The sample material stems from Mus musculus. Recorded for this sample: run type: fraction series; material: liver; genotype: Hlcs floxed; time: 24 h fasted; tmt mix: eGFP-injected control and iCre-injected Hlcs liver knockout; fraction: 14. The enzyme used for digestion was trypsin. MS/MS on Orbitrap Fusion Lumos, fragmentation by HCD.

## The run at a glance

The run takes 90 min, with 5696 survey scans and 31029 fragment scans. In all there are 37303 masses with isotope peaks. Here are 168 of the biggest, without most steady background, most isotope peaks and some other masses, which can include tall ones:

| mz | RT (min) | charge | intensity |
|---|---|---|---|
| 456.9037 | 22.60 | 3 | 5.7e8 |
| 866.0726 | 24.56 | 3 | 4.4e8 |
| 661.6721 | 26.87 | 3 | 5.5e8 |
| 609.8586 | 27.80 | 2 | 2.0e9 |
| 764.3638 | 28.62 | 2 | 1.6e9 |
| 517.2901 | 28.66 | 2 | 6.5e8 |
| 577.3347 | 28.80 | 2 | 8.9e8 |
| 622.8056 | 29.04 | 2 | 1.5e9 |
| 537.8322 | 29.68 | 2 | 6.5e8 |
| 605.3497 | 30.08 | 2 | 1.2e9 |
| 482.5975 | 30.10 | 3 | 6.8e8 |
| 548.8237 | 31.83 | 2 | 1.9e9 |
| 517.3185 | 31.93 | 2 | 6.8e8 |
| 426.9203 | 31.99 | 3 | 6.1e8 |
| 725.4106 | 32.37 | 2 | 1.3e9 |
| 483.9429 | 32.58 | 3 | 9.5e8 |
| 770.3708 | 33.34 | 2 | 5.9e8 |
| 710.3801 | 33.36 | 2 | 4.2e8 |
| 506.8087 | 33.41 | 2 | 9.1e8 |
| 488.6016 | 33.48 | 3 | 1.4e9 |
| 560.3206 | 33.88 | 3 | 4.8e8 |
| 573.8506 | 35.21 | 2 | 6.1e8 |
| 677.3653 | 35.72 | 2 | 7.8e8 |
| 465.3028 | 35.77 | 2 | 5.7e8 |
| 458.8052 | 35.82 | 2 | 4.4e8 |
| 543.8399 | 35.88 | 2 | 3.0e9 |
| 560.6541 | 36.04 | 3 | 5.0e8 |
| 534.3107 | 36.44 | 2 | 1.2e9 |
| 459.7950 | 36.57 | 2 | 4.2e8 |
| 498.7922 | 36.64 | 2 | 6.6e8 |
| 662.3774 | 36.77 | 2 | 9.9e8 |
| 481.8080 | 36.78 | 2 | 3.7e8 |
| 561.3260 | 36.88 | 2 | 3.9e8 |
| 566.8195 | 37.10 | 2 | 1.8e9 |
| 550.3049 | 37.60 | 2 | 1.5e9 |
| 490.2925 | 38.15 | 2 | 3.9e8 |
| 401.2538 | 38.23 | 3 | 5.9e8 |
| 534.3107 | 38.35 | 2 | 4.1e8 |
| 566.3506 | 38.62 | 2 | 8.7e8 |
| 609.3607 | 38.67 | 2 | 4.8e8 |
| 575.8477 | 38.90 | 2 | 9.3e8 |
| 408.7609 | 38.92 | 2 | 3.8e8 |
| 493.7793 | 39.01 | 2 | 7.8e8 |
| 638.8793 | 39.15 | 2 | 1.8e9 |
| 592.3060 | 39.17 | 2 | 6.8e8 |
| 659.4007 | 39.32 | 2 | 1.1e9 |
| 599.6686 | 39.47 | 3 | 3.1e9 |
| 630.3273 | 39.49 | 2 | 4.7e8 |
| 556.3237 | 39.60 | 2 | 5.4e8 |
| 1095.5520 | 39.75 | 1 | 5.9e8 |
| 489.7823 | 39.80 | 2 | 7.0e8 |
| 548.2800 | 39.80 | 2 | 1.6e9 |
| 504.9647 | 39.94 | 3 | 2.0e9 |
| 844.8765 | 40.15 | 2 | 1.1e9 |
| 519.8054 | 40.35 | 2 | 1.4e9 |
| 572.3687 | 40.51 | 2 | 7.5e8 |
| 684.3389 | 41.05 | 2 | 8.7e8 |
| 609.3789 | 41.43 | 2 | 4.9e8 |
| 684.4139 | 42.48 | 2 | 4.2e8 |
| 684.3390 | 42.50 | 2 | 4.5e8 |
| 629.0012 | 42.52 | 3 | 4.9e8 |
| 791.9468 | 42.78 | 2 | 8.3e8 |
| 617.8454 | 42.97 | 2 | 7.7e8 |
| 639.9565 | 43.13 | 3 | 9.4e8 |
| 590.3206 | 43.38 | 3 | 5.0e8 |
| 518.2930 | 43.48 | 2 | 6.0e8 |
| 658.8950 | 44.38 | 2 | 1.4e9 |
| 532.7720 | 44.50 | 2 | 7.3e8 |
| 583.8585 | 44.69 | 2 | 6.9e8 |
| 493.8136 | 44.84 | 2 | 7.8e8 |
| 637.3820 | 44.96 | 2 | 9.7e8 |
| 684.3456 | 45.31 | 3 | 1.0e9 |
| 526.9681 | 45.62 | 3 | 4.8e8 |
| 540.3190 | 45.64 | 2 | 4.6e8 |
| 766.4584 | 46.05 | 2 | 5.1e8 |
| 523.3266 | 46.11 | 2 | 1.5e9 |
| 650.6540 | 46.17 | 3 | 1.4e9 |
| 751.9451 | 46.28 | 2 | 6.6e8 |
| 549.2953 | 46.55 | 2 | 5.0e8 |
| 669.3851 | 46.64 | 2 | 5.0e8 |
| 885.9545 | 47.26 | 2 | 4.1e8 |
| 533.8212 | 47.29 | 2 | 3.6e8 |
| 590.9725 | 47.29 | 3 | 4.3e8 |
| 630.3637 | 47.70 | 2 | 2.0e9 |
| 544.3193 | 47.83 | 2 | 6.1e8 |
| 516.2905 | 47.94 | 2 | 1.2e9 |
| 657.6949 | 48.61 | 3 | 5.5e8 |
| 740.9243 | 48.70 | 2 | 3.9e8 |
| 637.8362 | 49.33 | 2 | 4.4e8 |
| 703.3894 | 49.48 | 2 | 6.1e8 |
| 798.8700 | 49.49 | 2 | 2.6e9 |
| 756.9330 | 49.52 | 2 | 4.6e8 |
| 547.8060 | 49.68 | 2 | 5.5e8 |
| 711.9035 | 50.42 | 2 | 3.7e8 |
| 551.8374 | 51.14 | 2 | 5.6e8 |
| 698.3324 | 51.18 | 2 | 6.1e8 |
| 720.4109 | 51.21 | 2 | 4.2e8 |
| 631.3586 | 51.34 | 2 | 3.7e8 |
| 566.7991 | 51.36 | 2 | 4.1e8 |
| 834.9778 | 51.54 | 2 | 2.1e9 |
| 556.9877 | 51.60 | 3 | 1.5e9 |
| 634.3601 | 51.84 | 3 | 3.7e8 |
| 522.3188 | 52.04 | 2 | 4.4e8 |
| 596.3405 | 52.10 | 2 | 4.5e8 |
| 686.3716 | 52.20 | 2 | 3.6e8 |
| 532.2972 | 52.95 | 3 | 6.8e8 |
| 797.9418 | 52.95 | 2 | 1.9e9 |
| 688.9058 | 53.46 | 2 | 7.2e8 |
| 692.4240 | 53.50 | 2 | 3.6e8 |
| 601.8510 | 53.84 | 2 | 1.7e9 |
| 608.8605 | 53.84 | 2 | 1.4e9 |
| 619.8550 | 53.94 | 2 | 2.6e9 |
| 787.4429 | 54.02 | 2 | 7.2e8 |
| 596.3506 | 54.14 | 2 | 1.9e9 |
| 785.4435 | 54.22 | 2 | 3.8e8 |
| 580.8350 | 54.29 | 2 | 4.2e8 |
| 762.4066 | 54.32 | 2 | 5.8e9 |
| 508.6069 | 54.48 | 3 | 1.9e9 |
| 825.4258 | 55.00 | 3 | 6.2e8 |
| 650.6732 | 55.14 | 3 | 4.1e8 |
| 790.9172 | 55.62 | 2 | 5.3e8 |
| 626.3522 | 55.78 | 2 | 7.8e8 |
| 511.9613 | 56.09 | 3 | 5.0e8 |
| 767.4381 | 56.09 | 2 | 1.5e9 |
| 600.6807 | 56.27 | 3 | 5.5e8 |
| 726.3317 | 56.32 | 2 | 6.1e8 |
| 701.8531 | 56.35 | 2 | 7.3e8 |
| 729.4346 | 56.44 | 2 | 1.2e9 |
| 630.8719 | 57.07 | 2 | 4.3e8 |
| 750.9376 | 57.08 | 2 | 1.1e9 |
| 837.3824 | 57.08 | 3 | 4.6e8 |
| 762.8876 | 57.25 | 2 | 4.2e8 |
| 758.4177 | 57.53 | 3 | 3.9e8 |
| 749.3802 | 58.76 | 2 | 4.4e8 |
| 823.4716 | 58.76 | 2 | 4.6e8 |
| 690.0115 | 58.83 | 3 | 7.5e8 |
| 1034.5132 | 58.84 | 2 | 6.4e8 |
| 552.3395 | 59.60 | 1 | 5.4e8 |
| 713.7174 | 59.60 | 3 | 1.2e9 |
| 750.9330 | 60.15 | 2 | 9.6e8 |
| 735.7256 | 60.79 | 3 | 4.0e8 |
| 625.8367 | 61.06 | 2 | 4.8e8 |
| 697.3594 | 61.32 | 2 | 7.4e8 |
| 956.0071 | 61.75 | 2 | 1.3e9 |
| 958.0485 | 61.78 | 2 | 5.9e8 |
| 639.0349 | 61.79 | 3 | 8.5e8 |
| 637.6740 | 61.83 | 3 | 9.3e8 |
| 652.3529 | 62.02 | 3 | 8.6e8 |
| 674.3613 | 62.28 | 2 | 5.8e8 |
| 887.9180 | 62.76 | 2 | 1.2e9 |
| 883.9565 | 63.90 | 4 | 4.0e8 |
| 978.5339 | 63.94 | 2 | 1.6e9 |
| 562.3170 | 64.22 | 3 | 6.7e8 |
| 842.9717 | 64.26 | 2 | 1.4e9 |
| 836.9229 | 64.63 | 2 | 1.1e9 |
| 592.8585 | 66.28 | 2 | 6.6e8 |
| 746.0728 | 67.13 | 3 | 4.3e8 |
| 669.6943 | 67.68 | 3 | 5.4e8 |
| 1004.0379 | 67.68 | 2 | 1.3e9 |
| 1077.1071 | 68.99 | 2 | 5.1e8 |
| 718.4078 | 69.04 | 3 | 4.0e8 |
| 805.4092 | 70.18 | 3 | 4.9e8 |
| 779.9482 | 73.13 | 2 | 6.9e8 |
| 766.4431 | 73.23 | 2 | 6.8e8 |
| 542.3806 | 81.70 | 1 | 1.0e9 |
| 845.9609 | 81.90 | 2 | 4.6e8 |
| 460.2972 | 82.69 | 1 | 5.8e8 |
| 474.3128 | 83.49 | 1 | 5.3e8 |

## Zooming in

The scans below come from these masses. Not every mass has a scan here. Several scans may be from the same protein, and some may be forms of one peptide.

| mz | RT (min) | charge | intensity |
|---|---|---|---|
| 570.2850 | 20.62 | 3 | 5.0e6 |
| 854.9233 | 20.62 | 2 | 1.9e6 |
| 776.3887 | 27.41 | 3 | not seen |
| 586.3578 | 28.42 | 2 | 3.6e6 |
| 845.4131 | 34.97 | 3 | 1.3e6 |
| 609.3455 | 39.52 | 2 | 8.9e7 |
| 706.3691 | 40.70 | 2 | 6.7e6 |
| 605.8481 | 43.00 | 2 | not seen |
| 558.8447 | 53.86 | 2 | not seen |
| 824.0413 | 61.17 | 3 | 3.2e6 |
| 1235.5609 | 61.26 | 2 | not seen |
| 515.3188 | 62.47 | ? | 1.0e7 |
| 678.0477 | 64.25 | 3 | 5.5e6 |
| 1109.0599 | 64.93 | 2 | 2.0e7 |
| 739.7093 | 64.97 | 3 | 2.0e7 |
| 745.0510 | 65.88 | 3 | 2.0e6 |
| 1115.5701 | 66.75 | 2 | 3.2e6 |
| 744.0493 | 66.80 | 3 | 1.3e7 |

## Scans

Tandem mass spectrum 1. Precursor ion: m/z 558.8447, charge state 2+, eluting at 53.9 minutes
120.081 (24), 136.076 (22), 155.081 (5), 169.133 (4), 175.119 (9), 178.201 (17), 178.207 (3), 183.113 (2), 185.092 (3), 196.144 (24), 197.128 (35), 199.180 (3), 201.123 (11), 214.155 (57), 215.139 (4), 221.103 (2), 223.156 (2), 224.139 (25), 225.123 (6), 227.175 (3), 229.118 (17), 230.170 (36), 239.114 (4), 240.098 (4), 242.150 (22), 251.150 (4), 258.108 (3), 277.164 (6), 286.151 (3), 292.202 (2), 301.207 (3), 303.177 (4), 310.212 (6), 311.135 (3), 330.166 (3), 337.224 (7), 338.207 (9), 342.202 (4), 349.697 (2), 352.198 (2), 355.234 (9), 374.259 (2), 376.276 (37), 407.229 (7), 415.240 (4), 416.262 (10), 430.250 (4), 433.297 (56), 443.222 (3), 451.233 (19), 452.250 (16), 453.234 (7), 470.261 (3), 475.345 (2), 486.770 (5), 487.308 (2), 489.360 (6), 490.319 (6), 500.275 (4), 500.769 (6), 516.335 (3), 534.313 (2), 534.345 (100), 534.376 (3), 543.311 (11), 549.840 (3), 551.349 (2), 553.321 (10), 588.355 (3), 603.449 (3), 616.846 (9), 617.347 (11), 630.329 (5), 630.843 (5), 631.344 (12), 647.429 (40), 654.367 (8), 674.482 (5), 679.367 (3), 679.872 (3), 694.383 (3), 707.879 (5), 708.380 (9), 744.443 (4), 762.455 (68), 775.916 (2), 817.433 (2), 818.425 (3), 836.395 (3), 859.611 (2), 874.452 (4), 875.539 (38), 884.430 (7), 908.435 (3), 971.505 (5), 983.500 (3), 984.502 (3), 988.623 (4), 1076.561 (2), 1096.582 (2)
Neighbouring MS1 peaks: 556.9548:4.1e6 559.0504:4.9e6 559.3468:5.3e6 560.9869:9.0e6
First choice: QLIDITGK[TMT6plex], probability 99%
Fragment matches: internal-IT-H2O = 197.128; internal-LI-CO = 199.180; internal-ID-CO = 201.123; a2 = 214.155; internal-IT = 215.139; b2-H2O = 224.139; b2-NH3 = 225.123; internal-LI = 227.175; internal-ID = 229.118; whole tag = 230.170; b2 = 242.150; internal-DIT = 330.166; b3-H2O = 337.224; b3-NH3 = 338.207; internal-LID = 342.202; b3 = 355.234; y1 = 376.276; y2 = 433.297; b4-H2O = 452.250; b4-NH3 = 453.234; b4 = 470.261; y3-H2O = 516.335; y3 = 534.345; prec-H2O^2+ = 549.840; y4 = 647.429; y5-H2O = 744.443; y5 = 762.455; y6 = 875.539; y7 = 988.623

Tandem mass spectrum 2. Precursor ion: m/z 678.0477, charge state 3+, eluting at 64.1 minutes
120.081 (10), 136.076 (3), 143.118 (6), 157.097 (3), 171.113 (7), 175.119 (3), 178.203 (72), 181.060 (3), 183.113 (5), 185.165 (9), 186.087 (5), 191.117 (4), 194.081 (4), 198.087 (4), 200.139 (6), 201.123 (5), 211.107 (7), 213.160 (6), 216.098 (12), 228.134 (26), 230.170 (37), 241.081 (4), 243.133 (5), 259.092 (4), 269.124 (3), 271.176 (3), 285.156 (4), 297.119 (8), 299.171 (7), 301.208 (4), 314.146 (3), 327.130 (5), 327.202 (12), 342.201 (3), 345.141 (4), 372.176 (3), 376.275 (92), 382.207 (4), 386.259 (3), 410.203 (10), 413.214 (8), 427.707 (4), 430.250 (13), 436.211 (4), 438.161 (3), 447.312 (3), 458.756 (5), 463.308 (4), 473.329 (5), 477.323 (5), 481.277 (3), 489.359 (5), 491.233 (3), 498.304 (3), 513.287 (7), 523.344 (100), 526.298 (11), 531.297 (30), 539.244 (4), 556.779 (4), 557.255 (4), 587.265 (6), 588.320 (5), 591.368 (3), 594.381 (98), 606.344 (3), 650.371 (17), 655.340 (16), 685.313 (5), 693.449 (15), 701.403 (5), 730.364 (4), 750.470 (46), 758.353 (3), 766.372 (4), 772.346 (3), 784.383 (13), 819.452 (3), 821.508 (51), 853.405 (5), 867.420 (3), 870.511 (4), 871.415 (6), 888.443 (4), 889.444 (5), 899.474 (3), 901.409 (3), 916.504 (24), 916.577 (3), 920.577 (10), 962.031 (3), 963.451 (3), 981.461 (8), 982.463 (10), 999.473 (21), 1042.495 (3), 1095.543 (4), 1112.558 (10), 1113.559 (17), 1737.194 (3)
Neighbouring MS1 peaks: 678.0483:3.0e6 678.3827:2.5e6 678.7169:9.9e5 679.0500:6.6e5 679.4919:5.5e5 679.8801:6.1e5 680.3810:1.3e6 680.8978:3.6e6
First choice: VQGGALEESQLVAGVAFK[TMT6plex], probability 99%
Fragment matches: immonium F = 120.081; internal-VA-CO = 143.118; internal-GV = 157.097; internal-VA = 171.113; internal-LV-CO = 185.165; internal-QG = 186.087; internal-SQ-H2O = 198.087; a2 = 200.139; b2-NH3 = 211.107; internal-LV = 213.160; internal-SQ = 216.098; b2 = 228.134; whole tag = 230.170; internal-EE-H2O = 241.081; internal-LE = 243.133; internal-EE = 259.092; b3 = 285.156; internal-GGAL = 299.171; internal-QGGA = 314.146; internal-ESQ-H2O = 327.130; internal-VAGV = 327.202; internal-ESQ = 345.141; internal-LEE = 372.176; y1 = 376.275; b5 = 413.214; a6 = 498.304; y2 = 523.344; b6 = 526.298; y3 = 594.381; b7 = 655.340; y4 = 693.449; y5 = 750.470; b8-H2O = 766.372; b8 = 784.383; y6 = 821.508; b9-H2O = 853.405; b9 = 871.415; y7 = 920.577; b10-H2O = 981.461; b10-H2O isotope = 982.463; b10 = 999.473; b11 = 1112.558

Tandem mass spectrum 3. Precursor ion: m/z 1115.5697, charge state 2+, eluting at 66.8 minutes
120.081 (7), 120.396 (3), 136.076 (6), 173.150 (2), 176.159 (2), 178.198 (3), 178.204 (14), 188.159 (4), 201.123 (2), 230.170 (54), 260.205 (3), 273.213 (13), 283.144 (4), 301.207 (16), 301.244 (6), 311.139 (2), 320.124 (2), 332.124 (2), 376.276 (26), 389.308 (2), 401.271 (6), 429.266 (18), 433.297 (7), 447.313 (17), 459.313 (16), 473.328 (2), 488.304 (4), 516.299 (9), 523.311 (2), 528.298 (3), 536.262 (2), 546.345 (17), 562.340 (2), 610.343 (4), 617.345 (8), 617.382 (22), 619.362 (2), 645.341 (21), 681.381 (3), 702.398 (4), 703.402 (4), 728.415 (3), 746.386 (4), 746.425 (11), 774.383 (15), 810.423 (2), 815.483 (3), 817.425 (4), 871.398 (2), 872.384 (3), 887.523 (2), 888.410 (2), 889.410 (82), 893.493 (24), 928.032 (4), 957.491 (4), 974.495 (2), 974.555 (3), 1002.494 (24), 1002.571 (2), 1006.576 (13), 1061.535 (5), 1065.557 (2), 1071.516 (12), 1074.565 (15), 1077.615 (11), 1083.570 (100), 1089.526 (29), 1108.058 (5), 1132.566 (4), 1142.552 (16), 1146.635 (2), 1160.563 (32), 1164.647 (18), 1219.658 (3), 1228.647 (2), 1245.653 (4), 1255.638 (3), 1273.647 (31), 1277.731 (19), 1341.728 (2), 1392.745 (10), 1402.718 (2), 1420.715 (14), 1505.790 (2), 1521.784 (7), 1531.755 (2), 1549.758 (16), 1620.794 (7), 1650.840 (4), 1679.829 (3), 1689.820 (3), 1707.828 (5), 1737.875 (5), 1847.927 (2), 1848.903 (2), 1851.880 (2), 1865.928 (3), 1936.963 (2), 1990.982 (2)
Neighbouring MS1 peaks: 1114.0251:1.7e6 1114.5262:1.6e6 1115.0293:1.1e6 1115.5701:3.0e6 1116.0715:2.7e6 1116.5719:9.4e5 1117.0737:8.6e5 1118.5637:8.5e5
First choice: [TMT6plex]-AQSEEDLSALFEASM[Oxidation]K[TMT6plex], probability 99%
Fragment matches: immonium F = 120.081; internal-LS = 201.123; whole tag = 230.170; a1 = 273.213; b1 = 301.207; y1 = 376.276; a2 = 401.271; b2 = 429.266; y2-CH4SO = 459.313; a3 = 488.304; b3 = 516.299; y2 = 523.311; y3-CH4SO = 546.345; y3 = 610.343; a4 = 617.345; y4-CH4SO = 617.382; b4 = 645.341; y4 = 681.381; a5 = 746.386; y5-CH4SO = 746.425; b5 = 774.383; y5 = 810.423; b6-H2O = 871.398; b6-NH3 = 872.384; b6 = 889.410; y6-CH4SO = 893.493; y6 = 957.491; a7 = 974.495; b7 = 1002.494; y7-CH4SO = 1006.576; a8 = 1061.535; b8-H2O = 1071.516; y8-CH4SO = 1077.615; prec-CH4SO^2+ = 1083.570; b8 = 1089.526; a9 = 1132.566; b9-H2O = 1142.552; b9 = 1160.563; y9-CH4SO = 1164.647; y9 = 1228.647; a10 = 1245.653; b10-H2O = 1255.638; b10 = 1273.647; y10-CH4SO = 1277.731; y10 = 1341.728; b11 = 1420.715; b12-H2O = 1531.755; b12 = 1549.758; b13 = 1620.794; y13-CH4SO = 1650.840; a14 = 1679.829; b14-H2O = 1689.820; b14 = 1707.828; y14-CH4SO = 1737.875; y15-CH4SO = 1865.928

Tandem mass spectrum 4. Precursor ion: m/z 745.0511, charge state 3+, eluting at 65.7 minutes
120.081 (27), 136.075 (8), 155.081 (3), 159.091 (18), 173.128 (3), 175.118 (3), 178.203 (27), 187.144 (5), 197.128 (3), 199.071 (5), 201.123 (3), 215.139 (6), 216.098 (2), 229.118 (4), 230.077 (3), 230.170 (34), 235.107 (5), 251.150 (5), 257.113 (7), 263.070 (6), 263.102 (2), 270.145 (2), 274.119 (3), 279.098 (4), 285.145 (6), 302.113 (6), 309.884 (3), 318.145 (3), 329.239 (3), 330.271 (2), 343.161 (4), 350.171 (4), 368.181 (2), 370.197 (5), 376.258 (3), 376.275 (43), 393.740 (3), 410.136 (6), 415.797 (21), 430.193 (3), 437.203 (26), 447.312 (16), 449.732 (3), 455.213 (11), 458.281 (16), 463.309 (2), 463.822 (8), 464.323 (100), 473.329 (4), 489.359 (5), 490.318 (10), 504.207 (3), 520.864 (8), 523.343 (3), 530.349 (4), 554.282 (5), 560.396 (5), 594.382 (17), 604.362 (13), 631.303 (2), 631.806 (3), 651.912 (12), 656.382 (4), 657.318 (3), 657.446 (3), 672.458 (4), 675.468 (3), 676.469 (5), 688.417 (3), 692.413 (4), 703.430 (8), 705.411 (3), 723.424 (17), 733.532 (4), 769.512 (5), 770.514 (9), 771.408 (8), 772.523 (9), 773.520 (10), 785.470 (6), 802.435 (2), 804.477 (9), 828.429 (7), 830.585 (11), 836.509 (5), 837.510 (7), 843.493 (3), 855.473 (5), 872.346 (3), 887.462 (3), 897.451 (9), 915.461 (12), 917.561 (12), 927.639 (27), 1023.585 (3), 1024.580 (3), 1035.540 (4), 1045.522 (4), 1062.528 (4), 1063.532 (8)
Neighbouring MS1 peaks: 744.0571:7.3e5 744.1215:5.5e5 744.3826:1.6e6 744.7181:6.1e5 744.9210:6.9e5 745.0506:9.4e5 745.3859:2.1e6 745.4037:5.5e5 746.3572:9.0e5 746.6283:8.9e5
First choice: [TMT6plex]-VEPTDGSFM[Oxidation]DAIEFAK[TMT6plex] selected as M+2, probability 99%
Fragment matches: immonium F = 120.081; whole tag = 230.170; b1 = 329.239; y1 = 376.275; internal-FM[Oxidation]D = 410.136; y2 = 447.312; b2 = 458.281; y3 = 594.382; b4 = 656.382; y4-H2O = 705.411; y4 = 723.424; b5 = 771.408; b6 = 828.429; y5 = 836.509; y5 isotope = 837.510; a7 = 887.462; b7-H2O = 897.451; b7 = 915.461; b8 = 1062.528; b8 isotope = 1063.532

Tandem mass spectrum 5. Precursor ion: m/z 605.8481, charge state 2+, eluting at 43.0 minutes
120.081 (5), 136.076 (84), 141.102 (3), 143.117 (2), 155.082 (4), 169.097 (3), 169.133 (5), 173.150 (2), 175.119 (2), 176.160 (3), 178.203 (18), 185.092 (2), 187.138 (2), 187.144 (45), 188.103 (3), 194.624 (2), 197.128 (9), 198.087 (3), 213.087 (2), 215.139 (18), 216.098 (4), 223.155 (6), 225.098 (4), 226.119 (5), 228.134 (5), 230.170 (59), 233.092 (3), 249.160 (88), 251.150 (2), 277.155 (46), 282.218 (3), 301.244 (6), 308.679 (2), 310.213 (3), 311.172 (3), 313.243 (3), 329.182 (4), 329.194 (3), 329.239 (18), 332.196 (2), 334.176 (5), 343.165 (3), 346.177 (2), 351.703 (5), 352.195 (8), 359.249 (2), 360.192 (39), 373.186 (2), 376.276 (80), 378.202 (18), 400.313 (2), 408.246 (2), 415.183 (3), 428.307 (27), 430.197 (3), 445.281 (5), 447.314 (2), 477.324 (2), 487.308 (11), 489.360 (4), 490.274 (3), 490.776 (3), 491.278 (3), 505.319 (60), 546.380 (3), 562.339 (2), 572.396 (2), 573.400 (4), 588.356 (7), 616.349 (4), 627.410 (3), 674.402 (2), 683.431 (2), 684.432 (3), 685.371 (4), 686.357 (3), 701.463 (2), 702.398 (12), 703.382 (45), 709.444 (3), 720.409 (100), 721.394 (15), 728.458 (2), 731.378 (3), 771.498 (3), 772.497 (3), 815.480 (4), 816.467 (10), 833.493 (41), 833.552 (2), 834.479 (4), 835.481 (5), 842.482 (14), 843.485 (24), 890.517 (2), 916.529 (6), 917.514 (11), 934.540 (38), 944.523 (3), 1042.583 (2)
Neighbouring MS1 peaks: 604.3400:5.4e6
First choice: YLTLNTEK[TMT6plex], probability 98%
Fragment matches: immonium Y = 136.076; internal-LT-CO = 187.144; internal-NT-CO = 188.103; internal-LT-H2O = 197.128; internal-NT-H2O = 198.087; internal-LT = 215.139; internal-NT = 216.098; internal-LN = 228.134; whole tag = 230.170; a2 = 249.160; b2 = 277.155; internal-TLN-H2O = 311.172; internal-TLN = 329.182; y4-H2O^2+ = 351.703; y4-NH3^2+ = 352.195; y1-NH3 = 359.249; b3-H2O = 360.192; y1 = 376.276; b3 = 378.202; y5-H2O^2+ = 408.246; y2-H2O = 487.308; y2 = 505.319; y3-H2O = 588.356; y4-H2O = 702.398; y4-NH3 = 703.382; y4 = 720.409; y5-H2O = 815.480; y5-NH3 = 816.467; y5 = 833.493; y6-H2O = 916.529; y6-NH3 = 917.514; y6 = 934.540

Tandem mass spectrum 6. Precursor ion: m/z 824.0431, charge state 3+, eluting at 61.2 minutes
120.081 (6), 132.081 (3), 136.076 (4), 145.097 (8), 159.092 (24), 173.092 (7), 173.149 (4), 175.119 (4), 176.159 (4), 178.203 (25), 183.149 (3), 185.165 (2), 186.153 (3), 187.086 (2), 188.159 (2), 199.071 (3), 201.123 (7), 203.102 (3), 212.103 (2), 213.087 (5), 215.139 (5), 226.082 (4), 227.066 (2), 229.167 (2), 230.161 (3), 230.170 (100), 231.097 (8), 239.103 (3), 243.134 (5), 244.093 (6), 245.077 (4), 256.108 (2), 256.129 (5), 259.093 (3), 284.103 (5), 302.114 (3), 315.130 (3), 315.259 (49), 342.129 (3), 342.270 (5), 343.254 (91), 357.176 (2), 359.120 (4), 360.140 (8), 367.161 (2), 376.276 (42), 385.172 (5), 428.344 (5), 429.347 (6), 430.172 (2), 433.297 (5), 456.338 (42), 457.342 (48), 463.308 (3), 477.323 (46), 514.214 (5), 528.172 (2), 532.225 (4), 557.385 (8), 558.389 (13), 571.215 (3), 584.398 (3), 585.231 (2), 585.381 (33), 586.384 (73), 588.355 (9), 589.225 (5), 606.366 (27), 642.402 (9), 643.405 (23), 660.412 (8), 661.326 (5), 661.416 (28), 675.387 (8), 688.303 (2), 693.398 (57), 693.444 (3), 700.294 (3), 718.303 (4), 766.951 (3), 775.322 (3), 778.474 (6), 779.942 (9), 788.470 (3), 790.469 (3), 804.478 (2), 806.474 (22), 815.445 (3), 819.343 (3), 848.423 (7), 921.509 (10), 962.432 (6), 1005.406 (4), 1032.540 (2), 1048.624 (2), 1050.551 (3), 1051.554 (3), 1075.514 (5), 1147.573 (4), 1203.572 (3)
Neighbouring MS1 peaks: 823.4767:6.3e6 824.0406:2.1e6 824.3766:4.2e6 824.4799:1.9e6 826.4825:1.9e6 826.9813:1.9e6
First choice: TATEEWGTEDWNEDLSETK[TMT6plex], probability 99%
Fragment matches: a2 = 145.097; immonium W = 159.092; b2 = 173.092; y2-H2O^2+ = 230.161; whole tag = 230.170; b3-H2O = 256.129; internal-TEE-H2O = 342.129; internal-NED = 359.120; internal-TEE = 360.140; y1 = 376.276; b4-H2O = 385.172; internal-WNE = 430.172; y2 = 477.323; b5-H2O = 514.214; b5 = 532.225; y3-H2O = 588.355; y3 = 606.366; y4-H2O = 675.387; y4 = 693.398; b6-H2O = 700.294; b6 = 718.303; b7 = 775.322; y5-H2O = 788.470; y5 = 806.474; y6 = 921.509; b9 = 1005.406; y7-H2O = 1032.540; y7 = 1050.551; y7 isotope = 1051.554; y8-NH3 = 1147.573

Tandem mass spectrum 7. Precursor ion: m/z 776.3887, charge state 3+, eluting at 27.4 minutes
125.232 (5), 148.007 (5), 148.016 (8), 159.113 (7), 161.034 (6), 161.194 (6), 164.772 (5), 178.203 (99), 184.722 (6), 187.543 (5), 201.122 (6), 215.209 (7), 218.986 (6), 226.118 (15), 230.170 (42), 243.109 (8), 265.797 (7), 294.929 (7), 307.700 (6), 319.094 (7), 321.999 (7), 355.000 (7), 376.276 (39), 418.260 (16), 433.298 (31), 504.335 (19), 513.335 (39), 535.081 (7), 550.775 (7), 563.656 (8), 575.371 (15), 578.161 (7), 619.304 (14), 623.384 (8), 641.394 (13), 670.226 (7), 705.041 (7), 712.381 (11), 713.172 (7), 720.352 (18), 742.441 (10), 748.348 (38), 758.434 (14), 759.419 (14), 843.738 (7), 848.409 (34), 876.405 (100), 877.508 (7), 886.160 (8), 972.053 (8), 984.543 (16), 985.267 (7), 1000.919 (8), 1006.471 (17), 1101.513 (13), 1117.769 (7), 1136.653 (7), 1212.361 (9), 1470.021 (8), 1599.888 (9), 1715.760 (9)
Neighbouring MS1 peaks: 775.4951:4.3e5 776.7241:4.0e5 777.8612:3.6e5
First choice: [TMT6plex]-GNW[Dioxidation]EQPQNQNQTQHK[TMT6plex], probability 85%
Fragment matches: whole tag = 230.170; y1 = 376.276; y2 = 513.335; b3 = 619.304; y3-H2O = 623.384; y3 = 641.394; a4 = 720.352; y4 = 742.441; b4 = 748.348; a5 = 848.409; b5 = 876.405; y6 = 984.543; b7 = 1101.513

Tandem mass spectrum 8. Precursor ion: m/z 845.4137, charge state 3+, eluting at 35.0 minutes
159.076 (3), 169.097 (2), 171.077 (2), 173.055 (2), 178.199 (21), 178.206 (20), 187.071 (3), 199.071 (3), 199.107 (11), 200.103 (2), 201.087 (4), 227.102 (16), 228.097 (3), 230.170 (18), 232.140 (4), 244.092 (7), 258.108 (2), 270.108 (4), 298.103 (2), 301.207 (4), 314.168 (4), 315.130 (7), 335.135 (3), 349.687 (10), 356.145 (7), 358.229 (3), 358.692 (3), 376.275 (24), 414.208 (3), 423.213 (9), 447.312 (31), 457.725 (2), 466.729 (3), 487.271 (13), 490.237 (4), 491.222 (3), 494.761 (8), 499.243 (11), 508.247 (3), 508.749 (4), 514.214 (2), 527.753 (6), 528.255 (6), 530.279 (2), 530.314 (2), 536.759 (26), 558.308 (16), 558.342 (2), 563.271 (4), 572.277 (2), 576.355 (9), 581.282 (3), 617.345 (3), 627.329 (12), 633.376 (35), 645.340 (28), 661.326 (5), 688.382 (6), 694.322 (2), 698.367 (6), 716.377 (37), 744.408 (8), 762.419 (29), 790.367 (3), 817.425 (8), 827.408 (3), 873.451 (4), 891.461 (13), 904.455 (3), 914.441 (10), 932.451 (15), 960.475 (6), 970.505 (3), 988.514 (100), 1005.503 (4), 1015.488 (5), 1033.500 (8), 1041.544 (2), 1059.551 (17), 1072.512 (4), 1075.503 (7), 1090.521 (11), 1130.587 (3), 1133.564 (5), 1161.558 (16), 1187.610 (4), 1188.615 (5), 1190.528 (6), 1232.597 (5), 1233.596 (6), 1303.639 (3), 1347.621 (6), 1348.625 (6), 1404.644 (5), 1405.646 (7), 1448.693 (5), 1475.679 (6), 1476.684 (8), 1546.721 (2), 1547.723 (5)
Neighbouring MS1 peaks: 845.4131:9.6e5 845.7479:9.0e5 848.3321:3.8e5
First choice: [TMT6plex]-AGEASAESTGAADGAAPEEGEAK[TMT6plex], probability 99%
Fragment matches: internal-AS = 159.076; internal-AP = 169.097; internal-DG = 173.055; internal-GE = 187.071; internal-PE-CO = 199.107; internal-GAA = 200.103; internal-EA = 201.087; internal-PE = 227.102; whole tag = 230.170; internal-ADG = 244.092; internal-GEA = 258.108; b1 = 301.207; internal-GAAD = 315.130; internal-PEE = 356.145; b2 = 358.229; y1 = 376.275; y2 = 447.312; b3 = 487.271; y7^2+ = 494.761; y8^2+ = 530.279; a4 = 530.314; b4 = 558.308; y3-H2O = 558.342; y3 = 576.355; a5 = 617.345; b5-H2O = 627.329; y4 = 633.376; b5 = 645.340; a6 = 688.382; b6-H2O = 698.367; b6 = 716.377; y5-H2O = 744.408; y5 = 762.419; b7-H2O = 827.408; y6-H2O = 873.451; y6 = 891.461; a8 = 904.455; b8-H2O = 914.441; b8 = 932.451; y7-H2O = 970.505; y7 = 988.514; a9 = 1005.503; b9-H2O = 1015.488; b9 = 1033.500; y8-H2O = 1041.544; y8 = 1059.551; b10-H2O = 1072.512; b10 = 1090.521; y9 = 1130.587; a11 = 1133.564; b11 = 1161.558; y10 = 1187.610; y10 isotope = 1188.615; b12 = 1232.597; b12 isotope = 1233.596; b13 = 1347.621; b13 isotope = 1348.625; b14 = 1404.644; b14 isotope = 1405.646; b15 = 1475.679; b15 isotope = 1476.684; b16 = 1546.721

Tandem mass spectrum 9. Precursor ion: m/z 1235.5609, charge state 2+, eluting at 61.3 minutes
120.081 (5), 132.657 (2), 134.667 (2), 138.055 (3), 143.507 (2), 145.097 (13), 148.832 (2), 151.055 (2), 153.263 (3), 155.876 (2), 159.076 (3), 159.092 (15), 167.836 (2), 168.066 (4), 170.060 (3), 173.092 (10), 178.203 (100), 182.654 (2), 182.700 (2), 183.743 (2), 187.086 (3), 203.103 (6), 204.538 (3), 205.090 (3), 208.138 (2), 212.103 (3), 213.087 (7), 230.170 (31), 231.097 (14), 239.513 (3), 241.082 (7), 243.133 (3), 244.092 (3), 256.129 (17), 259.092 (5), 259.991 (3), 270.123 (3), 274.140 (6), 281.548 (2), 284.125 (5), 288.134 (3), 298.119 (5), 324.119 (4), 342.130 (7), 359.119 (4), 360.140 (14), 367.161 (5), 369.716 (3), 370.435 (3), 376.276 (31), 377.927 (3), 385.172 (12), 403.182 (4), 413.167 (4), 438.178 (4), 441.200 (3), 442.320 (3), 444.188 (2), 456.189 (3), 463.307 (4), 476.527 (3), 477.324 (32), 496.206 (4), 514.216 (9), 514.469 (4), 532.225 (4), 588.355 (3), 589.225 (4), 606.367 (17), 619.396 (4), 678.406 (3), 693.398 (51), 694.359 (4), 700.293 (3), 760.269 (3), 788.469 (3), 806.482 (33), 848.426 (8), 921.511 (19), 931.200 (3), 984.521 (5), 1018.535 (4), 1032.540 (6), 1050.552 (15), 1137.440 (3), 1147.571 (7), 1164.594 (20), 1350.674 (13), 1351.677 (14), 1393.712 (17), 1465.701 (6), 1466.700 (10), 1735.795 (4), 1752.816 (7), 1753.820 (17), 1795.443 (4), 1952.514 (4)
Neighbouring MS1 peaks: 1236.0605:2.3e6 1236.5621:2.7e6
The same neutral mass as scan 6, in a different charge state and at about the same time. Recurring here: that scan's b5, y1, y2, y3, y4, y5, y6 and y7.
First choice: TATEEWGTEDWNEDLSETK[TMT6plex], probability 99%
Fragment matches: a2 = 145.097; internal-GT = 159.076; immonium W = 159.092; b2 = 173.092; internal-TE-CO = 203.103; internal-TE-H2O = 213.087; whole tag = 230.170; internal-TE = 231.097; internal-EE-H2O = 241.082; internal-NE = 244.092; b3-H2O = 256.129; internal-EE = 259.092; b3 = 274.140; internal-TEE-H2O = 342.130; internal-NED = 359.119; internal-TEE = 360.140; y1 = 376.276; b4-H2O = 385.172; b4 = 403.182; y2 = 477.324; b5-H2O = 514.216; b5 = 532.225; y3-H2O = 588.355; y3 = 606.367; y4 = 693.398; b6-H2O = 700.293; y5-H2O = 788.469; y5 = 806.482; y6 = 921.511; y7-H2O = 1032.540; y7 = 1050.552; y8-NH3 = 1147.571; y8 = 1164.594; y9 = 1350.674; y9 isotope = 1351.677; y10 = 1465.701; y10 isotope = 1466.700; y13-NH3 = 1735.795; y13 = 1752.816

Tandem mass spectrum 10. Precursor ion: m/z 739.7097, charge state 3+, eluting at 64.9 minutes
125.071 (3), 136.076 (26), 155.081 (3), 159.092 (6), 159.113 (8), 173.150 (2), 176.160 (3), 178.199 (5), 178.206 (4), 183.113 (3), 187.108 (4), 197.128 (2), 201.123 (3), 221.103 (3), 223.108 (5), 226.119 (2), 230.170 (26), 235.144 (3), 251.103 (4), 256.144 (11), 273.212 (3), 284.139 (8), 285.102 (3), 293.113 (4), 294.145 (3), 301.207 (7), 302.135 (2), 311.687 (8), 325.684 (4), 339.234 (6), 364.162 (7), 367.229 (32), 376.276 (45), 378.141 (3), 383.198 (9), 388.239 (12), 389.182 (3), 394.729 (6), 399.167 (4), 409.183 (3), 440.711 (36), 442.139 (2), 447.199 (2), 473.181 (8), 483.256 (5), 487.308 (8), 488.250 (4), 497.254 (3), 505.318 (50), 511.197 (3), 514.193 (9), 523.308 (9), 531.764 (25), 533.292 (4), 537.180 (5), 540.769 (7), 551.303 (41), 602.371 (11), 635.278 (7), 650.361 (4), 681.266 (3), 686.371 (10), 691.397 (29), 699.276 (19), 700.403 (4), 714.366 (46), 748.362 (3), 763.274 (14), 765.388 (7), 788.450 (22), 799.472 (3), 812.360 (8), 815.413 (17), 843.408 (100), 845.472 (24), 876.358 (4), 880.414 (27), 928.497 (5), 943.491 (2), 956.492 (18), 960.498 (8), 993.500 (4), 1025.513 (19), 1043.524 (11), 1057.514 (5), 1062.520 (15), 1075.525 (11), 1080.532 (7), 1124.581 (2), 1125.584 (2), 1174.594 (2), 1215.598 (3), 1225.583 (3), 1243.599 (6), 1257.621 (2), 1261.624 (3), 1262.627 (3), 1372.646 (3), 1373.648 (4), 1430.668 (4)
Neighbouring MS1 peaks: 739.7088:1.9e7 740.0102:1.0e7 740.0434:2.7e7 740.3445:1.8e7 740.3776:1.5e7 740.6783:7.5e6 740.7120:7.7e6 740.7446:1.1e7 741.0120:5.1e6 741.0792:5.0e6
First choice: [TMT6plex]-ASYYEISVDDGPWEK[TMT6plex], probability 99%
Fragment matches: immonium Y = 136.076; internal-GP = 155.081; immonium W = 159.092; internal-SV-CO = 159.113; internal-IS-H2O = 183.113; internal-SV = 187.108; internal-IS = 201.123; internal-SY-CO = 223.108; whole tag = 230.170; internal-SY = 251.103; internal-PW-CO = 256.144; a1 = 273.212; internal-PW = 284.139; internal-YE = 293.113; b1 = 301.207; internal-SVD = 302.135; y1 = 376.276; b2 = 388.239; y4^2+ = 394.729; y2-H2O = 487.308; y2 = 505.318; a3 = 523.308; b3-H2O = 533.292; b3 = 551.303; a4 = 686.371; y3 = 691.397; b4 = 714.366; y4 = 788.450; a5 = 815.413; b5 = 843.408; y5 = 845.472; a6 = 928.497; b6 = 956.492; y6 = 960.498; b7-H2O = 1025.513; b7 = 1043.524; y7-H2O = 1057.514; y7 = 1075.525; b8-H2O = 1124.581; b8-H2O isotope = 1125.584; y8 = 1174.594; b9 = 1257.621; y9 = 1261.624; y9 isotope = 1262.627; b10 = 1372.646; b10 isotope = 1373.648
Probably co-isolated: [TMT6plex]-HPWDDISYVLPEHM[Oxidation]SM[Oxidation] (3+), giving y4 = 537.180; b3 = 650.361; y6 = 763.274; b4 = 765.388; y7 = 876.358; b5 = 880.414; b6 = 993.500; b7 = 1080.532; b8 = 1243.599

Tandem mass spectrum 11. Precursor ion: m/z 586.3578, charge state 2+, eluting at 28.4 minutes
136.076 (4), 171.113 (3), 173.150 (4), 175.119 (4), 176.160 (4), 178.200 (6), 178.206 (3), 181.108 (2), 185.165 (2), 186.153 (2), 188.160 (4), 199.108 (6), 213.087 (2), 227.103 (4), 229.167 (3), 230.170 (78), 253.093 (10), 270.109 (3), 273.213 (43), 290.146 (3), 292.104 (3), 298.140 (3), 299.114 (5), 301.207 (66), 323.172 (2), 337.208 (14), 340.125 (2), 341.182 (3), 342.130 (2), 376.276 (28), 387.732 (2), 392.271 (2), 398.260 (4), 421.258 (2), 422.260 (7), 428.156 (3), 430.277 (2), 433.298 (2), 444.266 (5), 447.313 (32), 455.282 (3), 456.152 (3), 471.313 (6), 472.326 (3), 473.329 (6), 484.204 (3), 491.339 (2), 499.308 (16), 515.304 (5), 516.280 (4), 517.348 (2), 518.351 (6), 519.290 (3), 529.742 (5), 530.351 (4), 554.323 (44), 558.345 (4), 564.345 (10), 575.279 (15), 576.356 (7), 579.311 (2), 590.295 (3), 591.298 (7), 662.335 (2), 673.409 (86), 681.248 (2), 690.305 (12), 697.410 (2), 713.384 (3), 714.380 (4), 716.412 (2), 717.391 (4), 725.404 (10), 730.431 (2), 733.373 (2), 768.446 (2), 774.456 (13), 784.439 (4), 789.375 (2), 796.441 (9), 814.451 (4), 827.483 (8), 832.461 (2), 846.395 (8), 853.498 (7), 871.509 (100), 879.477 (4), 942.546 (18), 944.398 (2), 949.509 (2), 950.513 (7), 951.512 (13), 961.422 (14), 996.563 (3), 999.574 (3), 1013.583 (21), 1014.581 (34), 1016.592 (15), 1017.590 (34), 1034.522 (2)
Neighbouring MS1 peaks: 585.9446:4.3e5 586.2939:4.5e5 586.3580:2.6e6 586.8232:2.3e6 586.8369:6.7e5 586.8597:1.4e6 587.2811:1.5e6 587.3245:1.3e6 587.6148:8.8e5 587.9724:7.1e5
First choice: [TMT6plex]-APTPEAK[TMT6plex], probability 99%
Fragment matches: internal-PT-CO = 171.113; internal-PT = 199.108; internal-PE = 227.103; whole tag = 230.170; a1 = 273.213; internal-PEA = 298.140; b1 = 301.207; y4^2+ = 337.208; y1 = 376.276; y5^2+ = 387.732; b2 = 398.260; y2 = 447.313; a3 = 471.313; b3 = 499.308; y3-H2O = 558.345; y3 = 576.356; y4 = 673.409; a5 = 697.410; b5 = 725.404; a6 = 768.446; y5 = 774.456; b6 = 796.441; y6-H2O = 853.498; y6 = 871.509

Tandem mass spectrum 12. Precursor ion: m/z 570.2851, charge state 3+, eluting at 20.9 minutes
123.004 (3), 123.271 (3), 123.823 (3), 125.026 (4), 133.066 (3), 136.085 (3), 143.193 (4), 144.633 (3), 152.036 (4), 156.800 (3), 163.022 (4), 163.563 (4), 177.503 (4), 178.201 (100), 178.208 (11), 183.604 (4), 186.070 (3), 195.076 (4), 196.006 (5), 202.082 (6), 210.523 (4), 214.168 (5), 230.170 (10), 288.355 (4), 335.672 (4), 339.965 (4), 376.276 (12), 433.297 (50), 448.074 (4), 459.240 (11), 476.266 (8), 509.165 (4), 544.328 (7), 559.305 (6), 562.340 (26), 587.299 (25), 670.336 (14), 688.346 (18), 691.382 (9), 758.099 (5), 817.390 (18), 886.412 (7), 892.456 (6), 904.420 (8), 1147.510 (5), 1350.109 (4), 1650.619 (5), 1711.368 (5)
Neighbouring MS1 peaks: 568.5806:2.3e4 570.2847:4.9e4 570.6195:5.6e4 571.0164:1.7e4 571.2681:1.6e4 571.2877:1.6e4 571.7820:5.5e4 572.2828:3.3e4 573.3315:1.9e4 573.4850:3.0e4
First choice: [TMT6plex]-DGGQTESNEEGK[TMT6plex], probability 99%
Fragment matches: internal-SN = 202.082; whole tag = 230.170; y1 = 376.276; y2 = 433.297; b3 = 459.240; y3-H2O = 544.328; a4 = 559.305; y3 = 562.340; b4 = 587.299; b5-H2O = 670.336; b5 = 688.346; y4 = 691.382; b6 = 817.390; b7-H2O = 886.412; y6 = 892.456; b7 = 904.420; b9 = 1147.510

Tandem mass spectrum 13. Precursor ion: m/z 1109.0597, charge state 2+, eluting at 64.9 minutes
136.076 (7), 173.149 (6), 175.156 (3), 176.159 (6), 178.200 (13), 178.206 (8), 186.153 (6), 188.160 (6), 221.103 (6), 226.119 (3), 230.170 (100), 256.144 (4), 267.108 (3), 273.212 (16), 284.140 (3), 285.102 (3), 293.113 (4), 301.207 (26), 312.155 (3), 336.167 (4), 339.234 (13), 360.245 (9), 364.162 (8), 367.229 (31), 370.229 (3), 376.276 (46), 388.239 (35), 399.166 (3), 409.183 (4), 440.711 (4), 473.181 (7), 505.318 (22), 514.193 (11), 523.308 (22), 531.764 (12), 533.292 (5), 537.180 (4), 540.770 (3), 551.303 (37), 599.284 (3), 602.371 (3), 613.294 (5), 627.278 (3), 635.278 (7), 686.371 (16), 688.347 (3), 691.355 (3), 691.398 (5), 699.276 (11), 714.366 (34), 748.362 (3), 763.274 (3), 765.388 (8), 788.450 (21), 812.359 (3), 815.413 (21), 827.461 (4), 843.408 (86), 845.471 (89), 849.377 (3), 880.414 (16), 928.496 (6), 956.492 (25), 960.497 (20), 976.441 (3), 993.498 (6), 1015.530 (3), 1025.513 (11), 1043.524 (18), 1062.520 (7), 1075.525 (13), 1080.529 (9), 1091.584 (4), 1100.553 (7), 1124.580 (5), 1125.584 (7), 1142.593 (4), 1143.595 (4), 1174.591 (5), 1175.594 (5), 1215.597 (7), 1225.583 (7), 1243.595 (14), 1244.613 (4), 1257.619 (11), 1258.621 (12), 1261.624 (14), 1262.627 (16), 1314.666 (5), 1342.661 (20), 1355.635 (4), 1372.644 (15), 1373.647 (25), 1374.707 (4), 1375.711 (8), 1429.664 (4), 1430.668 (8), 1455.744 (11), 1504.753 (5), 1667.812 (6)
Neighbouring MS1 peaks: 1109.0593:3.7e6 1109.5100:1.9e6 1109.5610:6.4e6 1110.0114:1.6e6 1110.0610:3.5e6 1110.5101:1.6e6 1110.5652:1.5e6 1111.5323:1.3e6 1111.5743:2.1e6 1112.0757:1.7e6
Same neutral mass as scan 10, in a different charge state and at about the same time. The peaks in common include scan 10's y2, y3, y4, y5, y6, y7, y8 and y9.
First choice: [TMT6plex]-ASYYEISVDDGPWEK[TMT6plex], probability 99%
Fragment matches: immonium Y = 136.076; whole tag = 230.170; internal-PW-CO = 256.144; a1 = 273.212; internal-PW = 284.140; internal-YE = 293.113; b1 = 301.207; a2 = 360.245; b2-H2O = 370.229; y1 = 376.276; b2 = 388.239; y2 = 505.318; a3 = 523.308; b3-H2O = 533.292; b3 = 551.303; a4 = 686.371; y3 = 691.398; b4 = 714.366; y4 = 788.450; a5 = 815.413; y5-H2O = 827.461; b5 = 843.408; y5 = 845.471; a6 = 928.496; b6 = 956.492; y6 = 960.497; a7 = 1015.530; b7-H2O = 1025.513; b7 = 1043.524; y7 = 1075.525; prec-NH3^2+ = 1100.553; b8-H2O = 1124.580; b8-H2O isotope = 1125.584; b8 = 1142.593; b8 isotope = 1143.595; y8 = 1174.591; y8 isotope = 1175.594; b9 = 1257.619; b9 isotope = 1258.621; y9 = 1261.624; y9 isotope = 1262.627; b10 = 1372.644; y10 = 1374.707; b11 = 1429.664

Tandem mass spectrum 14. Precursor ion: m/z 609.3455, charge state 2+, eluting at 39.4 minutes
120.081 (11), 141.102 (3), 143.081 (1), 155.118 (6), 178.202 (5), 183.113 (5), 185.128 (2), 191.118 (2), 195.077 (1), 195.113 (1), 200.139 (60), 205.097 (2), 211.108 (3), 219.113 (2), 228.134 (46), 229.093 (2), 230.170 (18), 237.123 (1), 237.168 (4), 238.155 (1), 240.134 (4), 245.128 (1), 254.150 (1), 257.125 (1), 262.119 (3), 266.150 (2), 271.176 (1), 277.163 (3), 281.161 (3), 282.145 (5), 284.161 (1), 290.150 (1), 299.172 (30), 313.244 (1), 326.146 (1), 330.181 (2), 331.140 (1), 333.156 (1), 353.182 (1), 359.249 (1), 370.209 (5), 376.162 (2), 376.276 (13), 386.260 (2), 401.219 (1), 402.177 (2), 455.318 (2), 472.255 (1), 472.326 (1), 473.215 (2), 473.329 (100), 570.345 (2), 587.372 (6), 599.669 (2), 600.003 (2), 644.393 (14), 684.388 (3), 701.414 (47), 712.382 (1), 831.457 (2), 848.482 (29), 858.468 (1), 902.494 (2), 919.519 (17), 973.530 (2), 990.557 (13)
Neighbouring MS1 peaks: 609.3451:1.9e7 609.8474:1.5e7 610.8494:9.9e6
First choice: NIAAFGGNPK[TMT6plex], probability 99%
Fragment matches: immonium F = 120.081; internal-AA = 143.081; internal-IA = 185.128; internal-AF-CO = 191.118; a2 = 200.139; internal-FG = 205.097; b2-NH3 = 211.108; internal-AF = 219.113; b2 = 228.134; internal-GGN = 229.093; whole tag = 230.170; internal-FGG = 262.119; a3 = 271.176; b3-H2O = 281.161; b3-NH3 = 282.145; internal-AAF = 290.150; b3 = 299.172; internal-GGNP = 326.146; internal-AFGG = 333.156; b4-NH3 = 353.182; y1-NH3 = 359.249; b4 = 370.209; internal-FGGN = 376.162; y1 = 376.276; y2-H2O = 455.318; y2 = 473.329; y3-NH3 = 570.345; y3 = 587.372; y4 = 644.393; y5-NH3 = 684.388; y5 = 701.414; y6-NH3 = 831.457; y6 = 848.482; y7-NH3 = 902.494; y7 = 919.519; y8-NH3 = 973.530; y8 = 990.557

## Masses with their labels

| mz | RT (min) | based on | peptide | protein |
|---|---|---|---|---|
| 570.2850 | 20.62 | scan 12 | [TMT6plex]-DGGQTESNEEGK[TMT6plex] | Ubap2l |
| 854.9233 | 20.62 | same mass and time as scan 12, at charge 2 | [TMT6plex]-DGGQTESNEEGK[TMT6plex] | Ubap2l |
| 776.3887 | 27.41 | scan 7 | [TMT6plex]-GNW[Dioxidation]EQPQNQNQTQHK[TMT6plex] | Ubap2l |
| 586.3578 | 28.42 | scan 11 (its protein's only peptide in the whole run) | [TMT6plex]-APTPEAK[TMT6plex] | Wnk1 (rests on one peptide) |
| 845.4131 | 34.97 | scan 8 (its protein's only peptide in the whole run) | [TMT6plex]-AGEASAESTGAADGAAPEEGEAK[TMT6plex] | Basp1 (rests on one peptide) |
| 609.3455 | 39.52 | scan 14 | NIAAFGGNPK[TMT6plex] | Bche |
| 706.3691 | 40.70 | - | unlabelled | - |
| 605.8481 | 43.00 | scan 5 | YLTLNTEK[TMT6plex] | Bche |
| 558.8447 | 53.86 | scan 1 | QLIDITGK[TMT6plex] | Ubap2l |
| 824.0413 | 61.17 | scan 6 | TATEEWGTEDWNEDLSETK[TMT6plex] | Ubap2l |
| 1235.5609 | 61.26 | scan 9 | TATEEWGTEDWNEDLSETK[TMT6plex] | Ubap2l |
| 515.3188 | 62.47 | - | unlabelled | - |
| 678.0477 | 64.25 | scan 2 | VQGGALEESQLVAGVAFK[TMT6plex] | Cct7 |
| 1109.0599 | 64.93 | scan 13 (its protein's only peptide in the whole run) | [TMT6plex]-ASYYEISVDDGPWEK[TMT6plex] | Nadk2 (rests on one peptide) |
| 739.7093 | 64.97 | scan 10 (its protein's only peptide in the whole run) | [TMT6plex]-ASYYEISVDDGPWEK[TMT6plex] | Nadk2 (rests on one peptide) |
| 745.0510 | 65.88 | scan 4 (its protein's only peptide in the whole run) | [TMT6plex]-VEPTDGSFM[Oxidation]DAIEFAK[TMT6plex] selected as M+2 | Adhfe1 (rests on one peptide) |
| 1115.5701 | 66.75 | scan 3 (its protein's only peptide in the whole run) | [TMT6plex]-AQSEEDLSALFEASM[Oxidation]K[TMT6plex] | Adhfe1 (rests on one peptide) |
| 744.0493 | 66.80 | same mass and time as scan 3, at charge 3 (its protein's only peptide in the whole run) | [TMT6plex]-AQSEEDLSALFEASM[Oxidation]K[TMT6plex] | Adhfe1 (rests on one peptide) |

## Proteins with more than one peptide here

- Scans 1, 6, 7, 9 and 12: 4 peptides of Ubiquitin-associated protein 2-like (Ubap2l, Q80X50). These scans cover residues 12-26, 56-63, 110-121 and 259-277 of its 1107 residues.
- Scans 3 and 4: 2 peptides of Hydroxyacid-oxoacid transhydrogenase, mitochondrial (Adhfe1, Q8R0N6). These scans cover residues 110-125 and 448-463 of its 465 residues.
- Scans 5 and 14: 2 peptides of Cholinesterase (Bche, Q03311). These scans cover residues 210-219 and 529-536 of its 603 residues.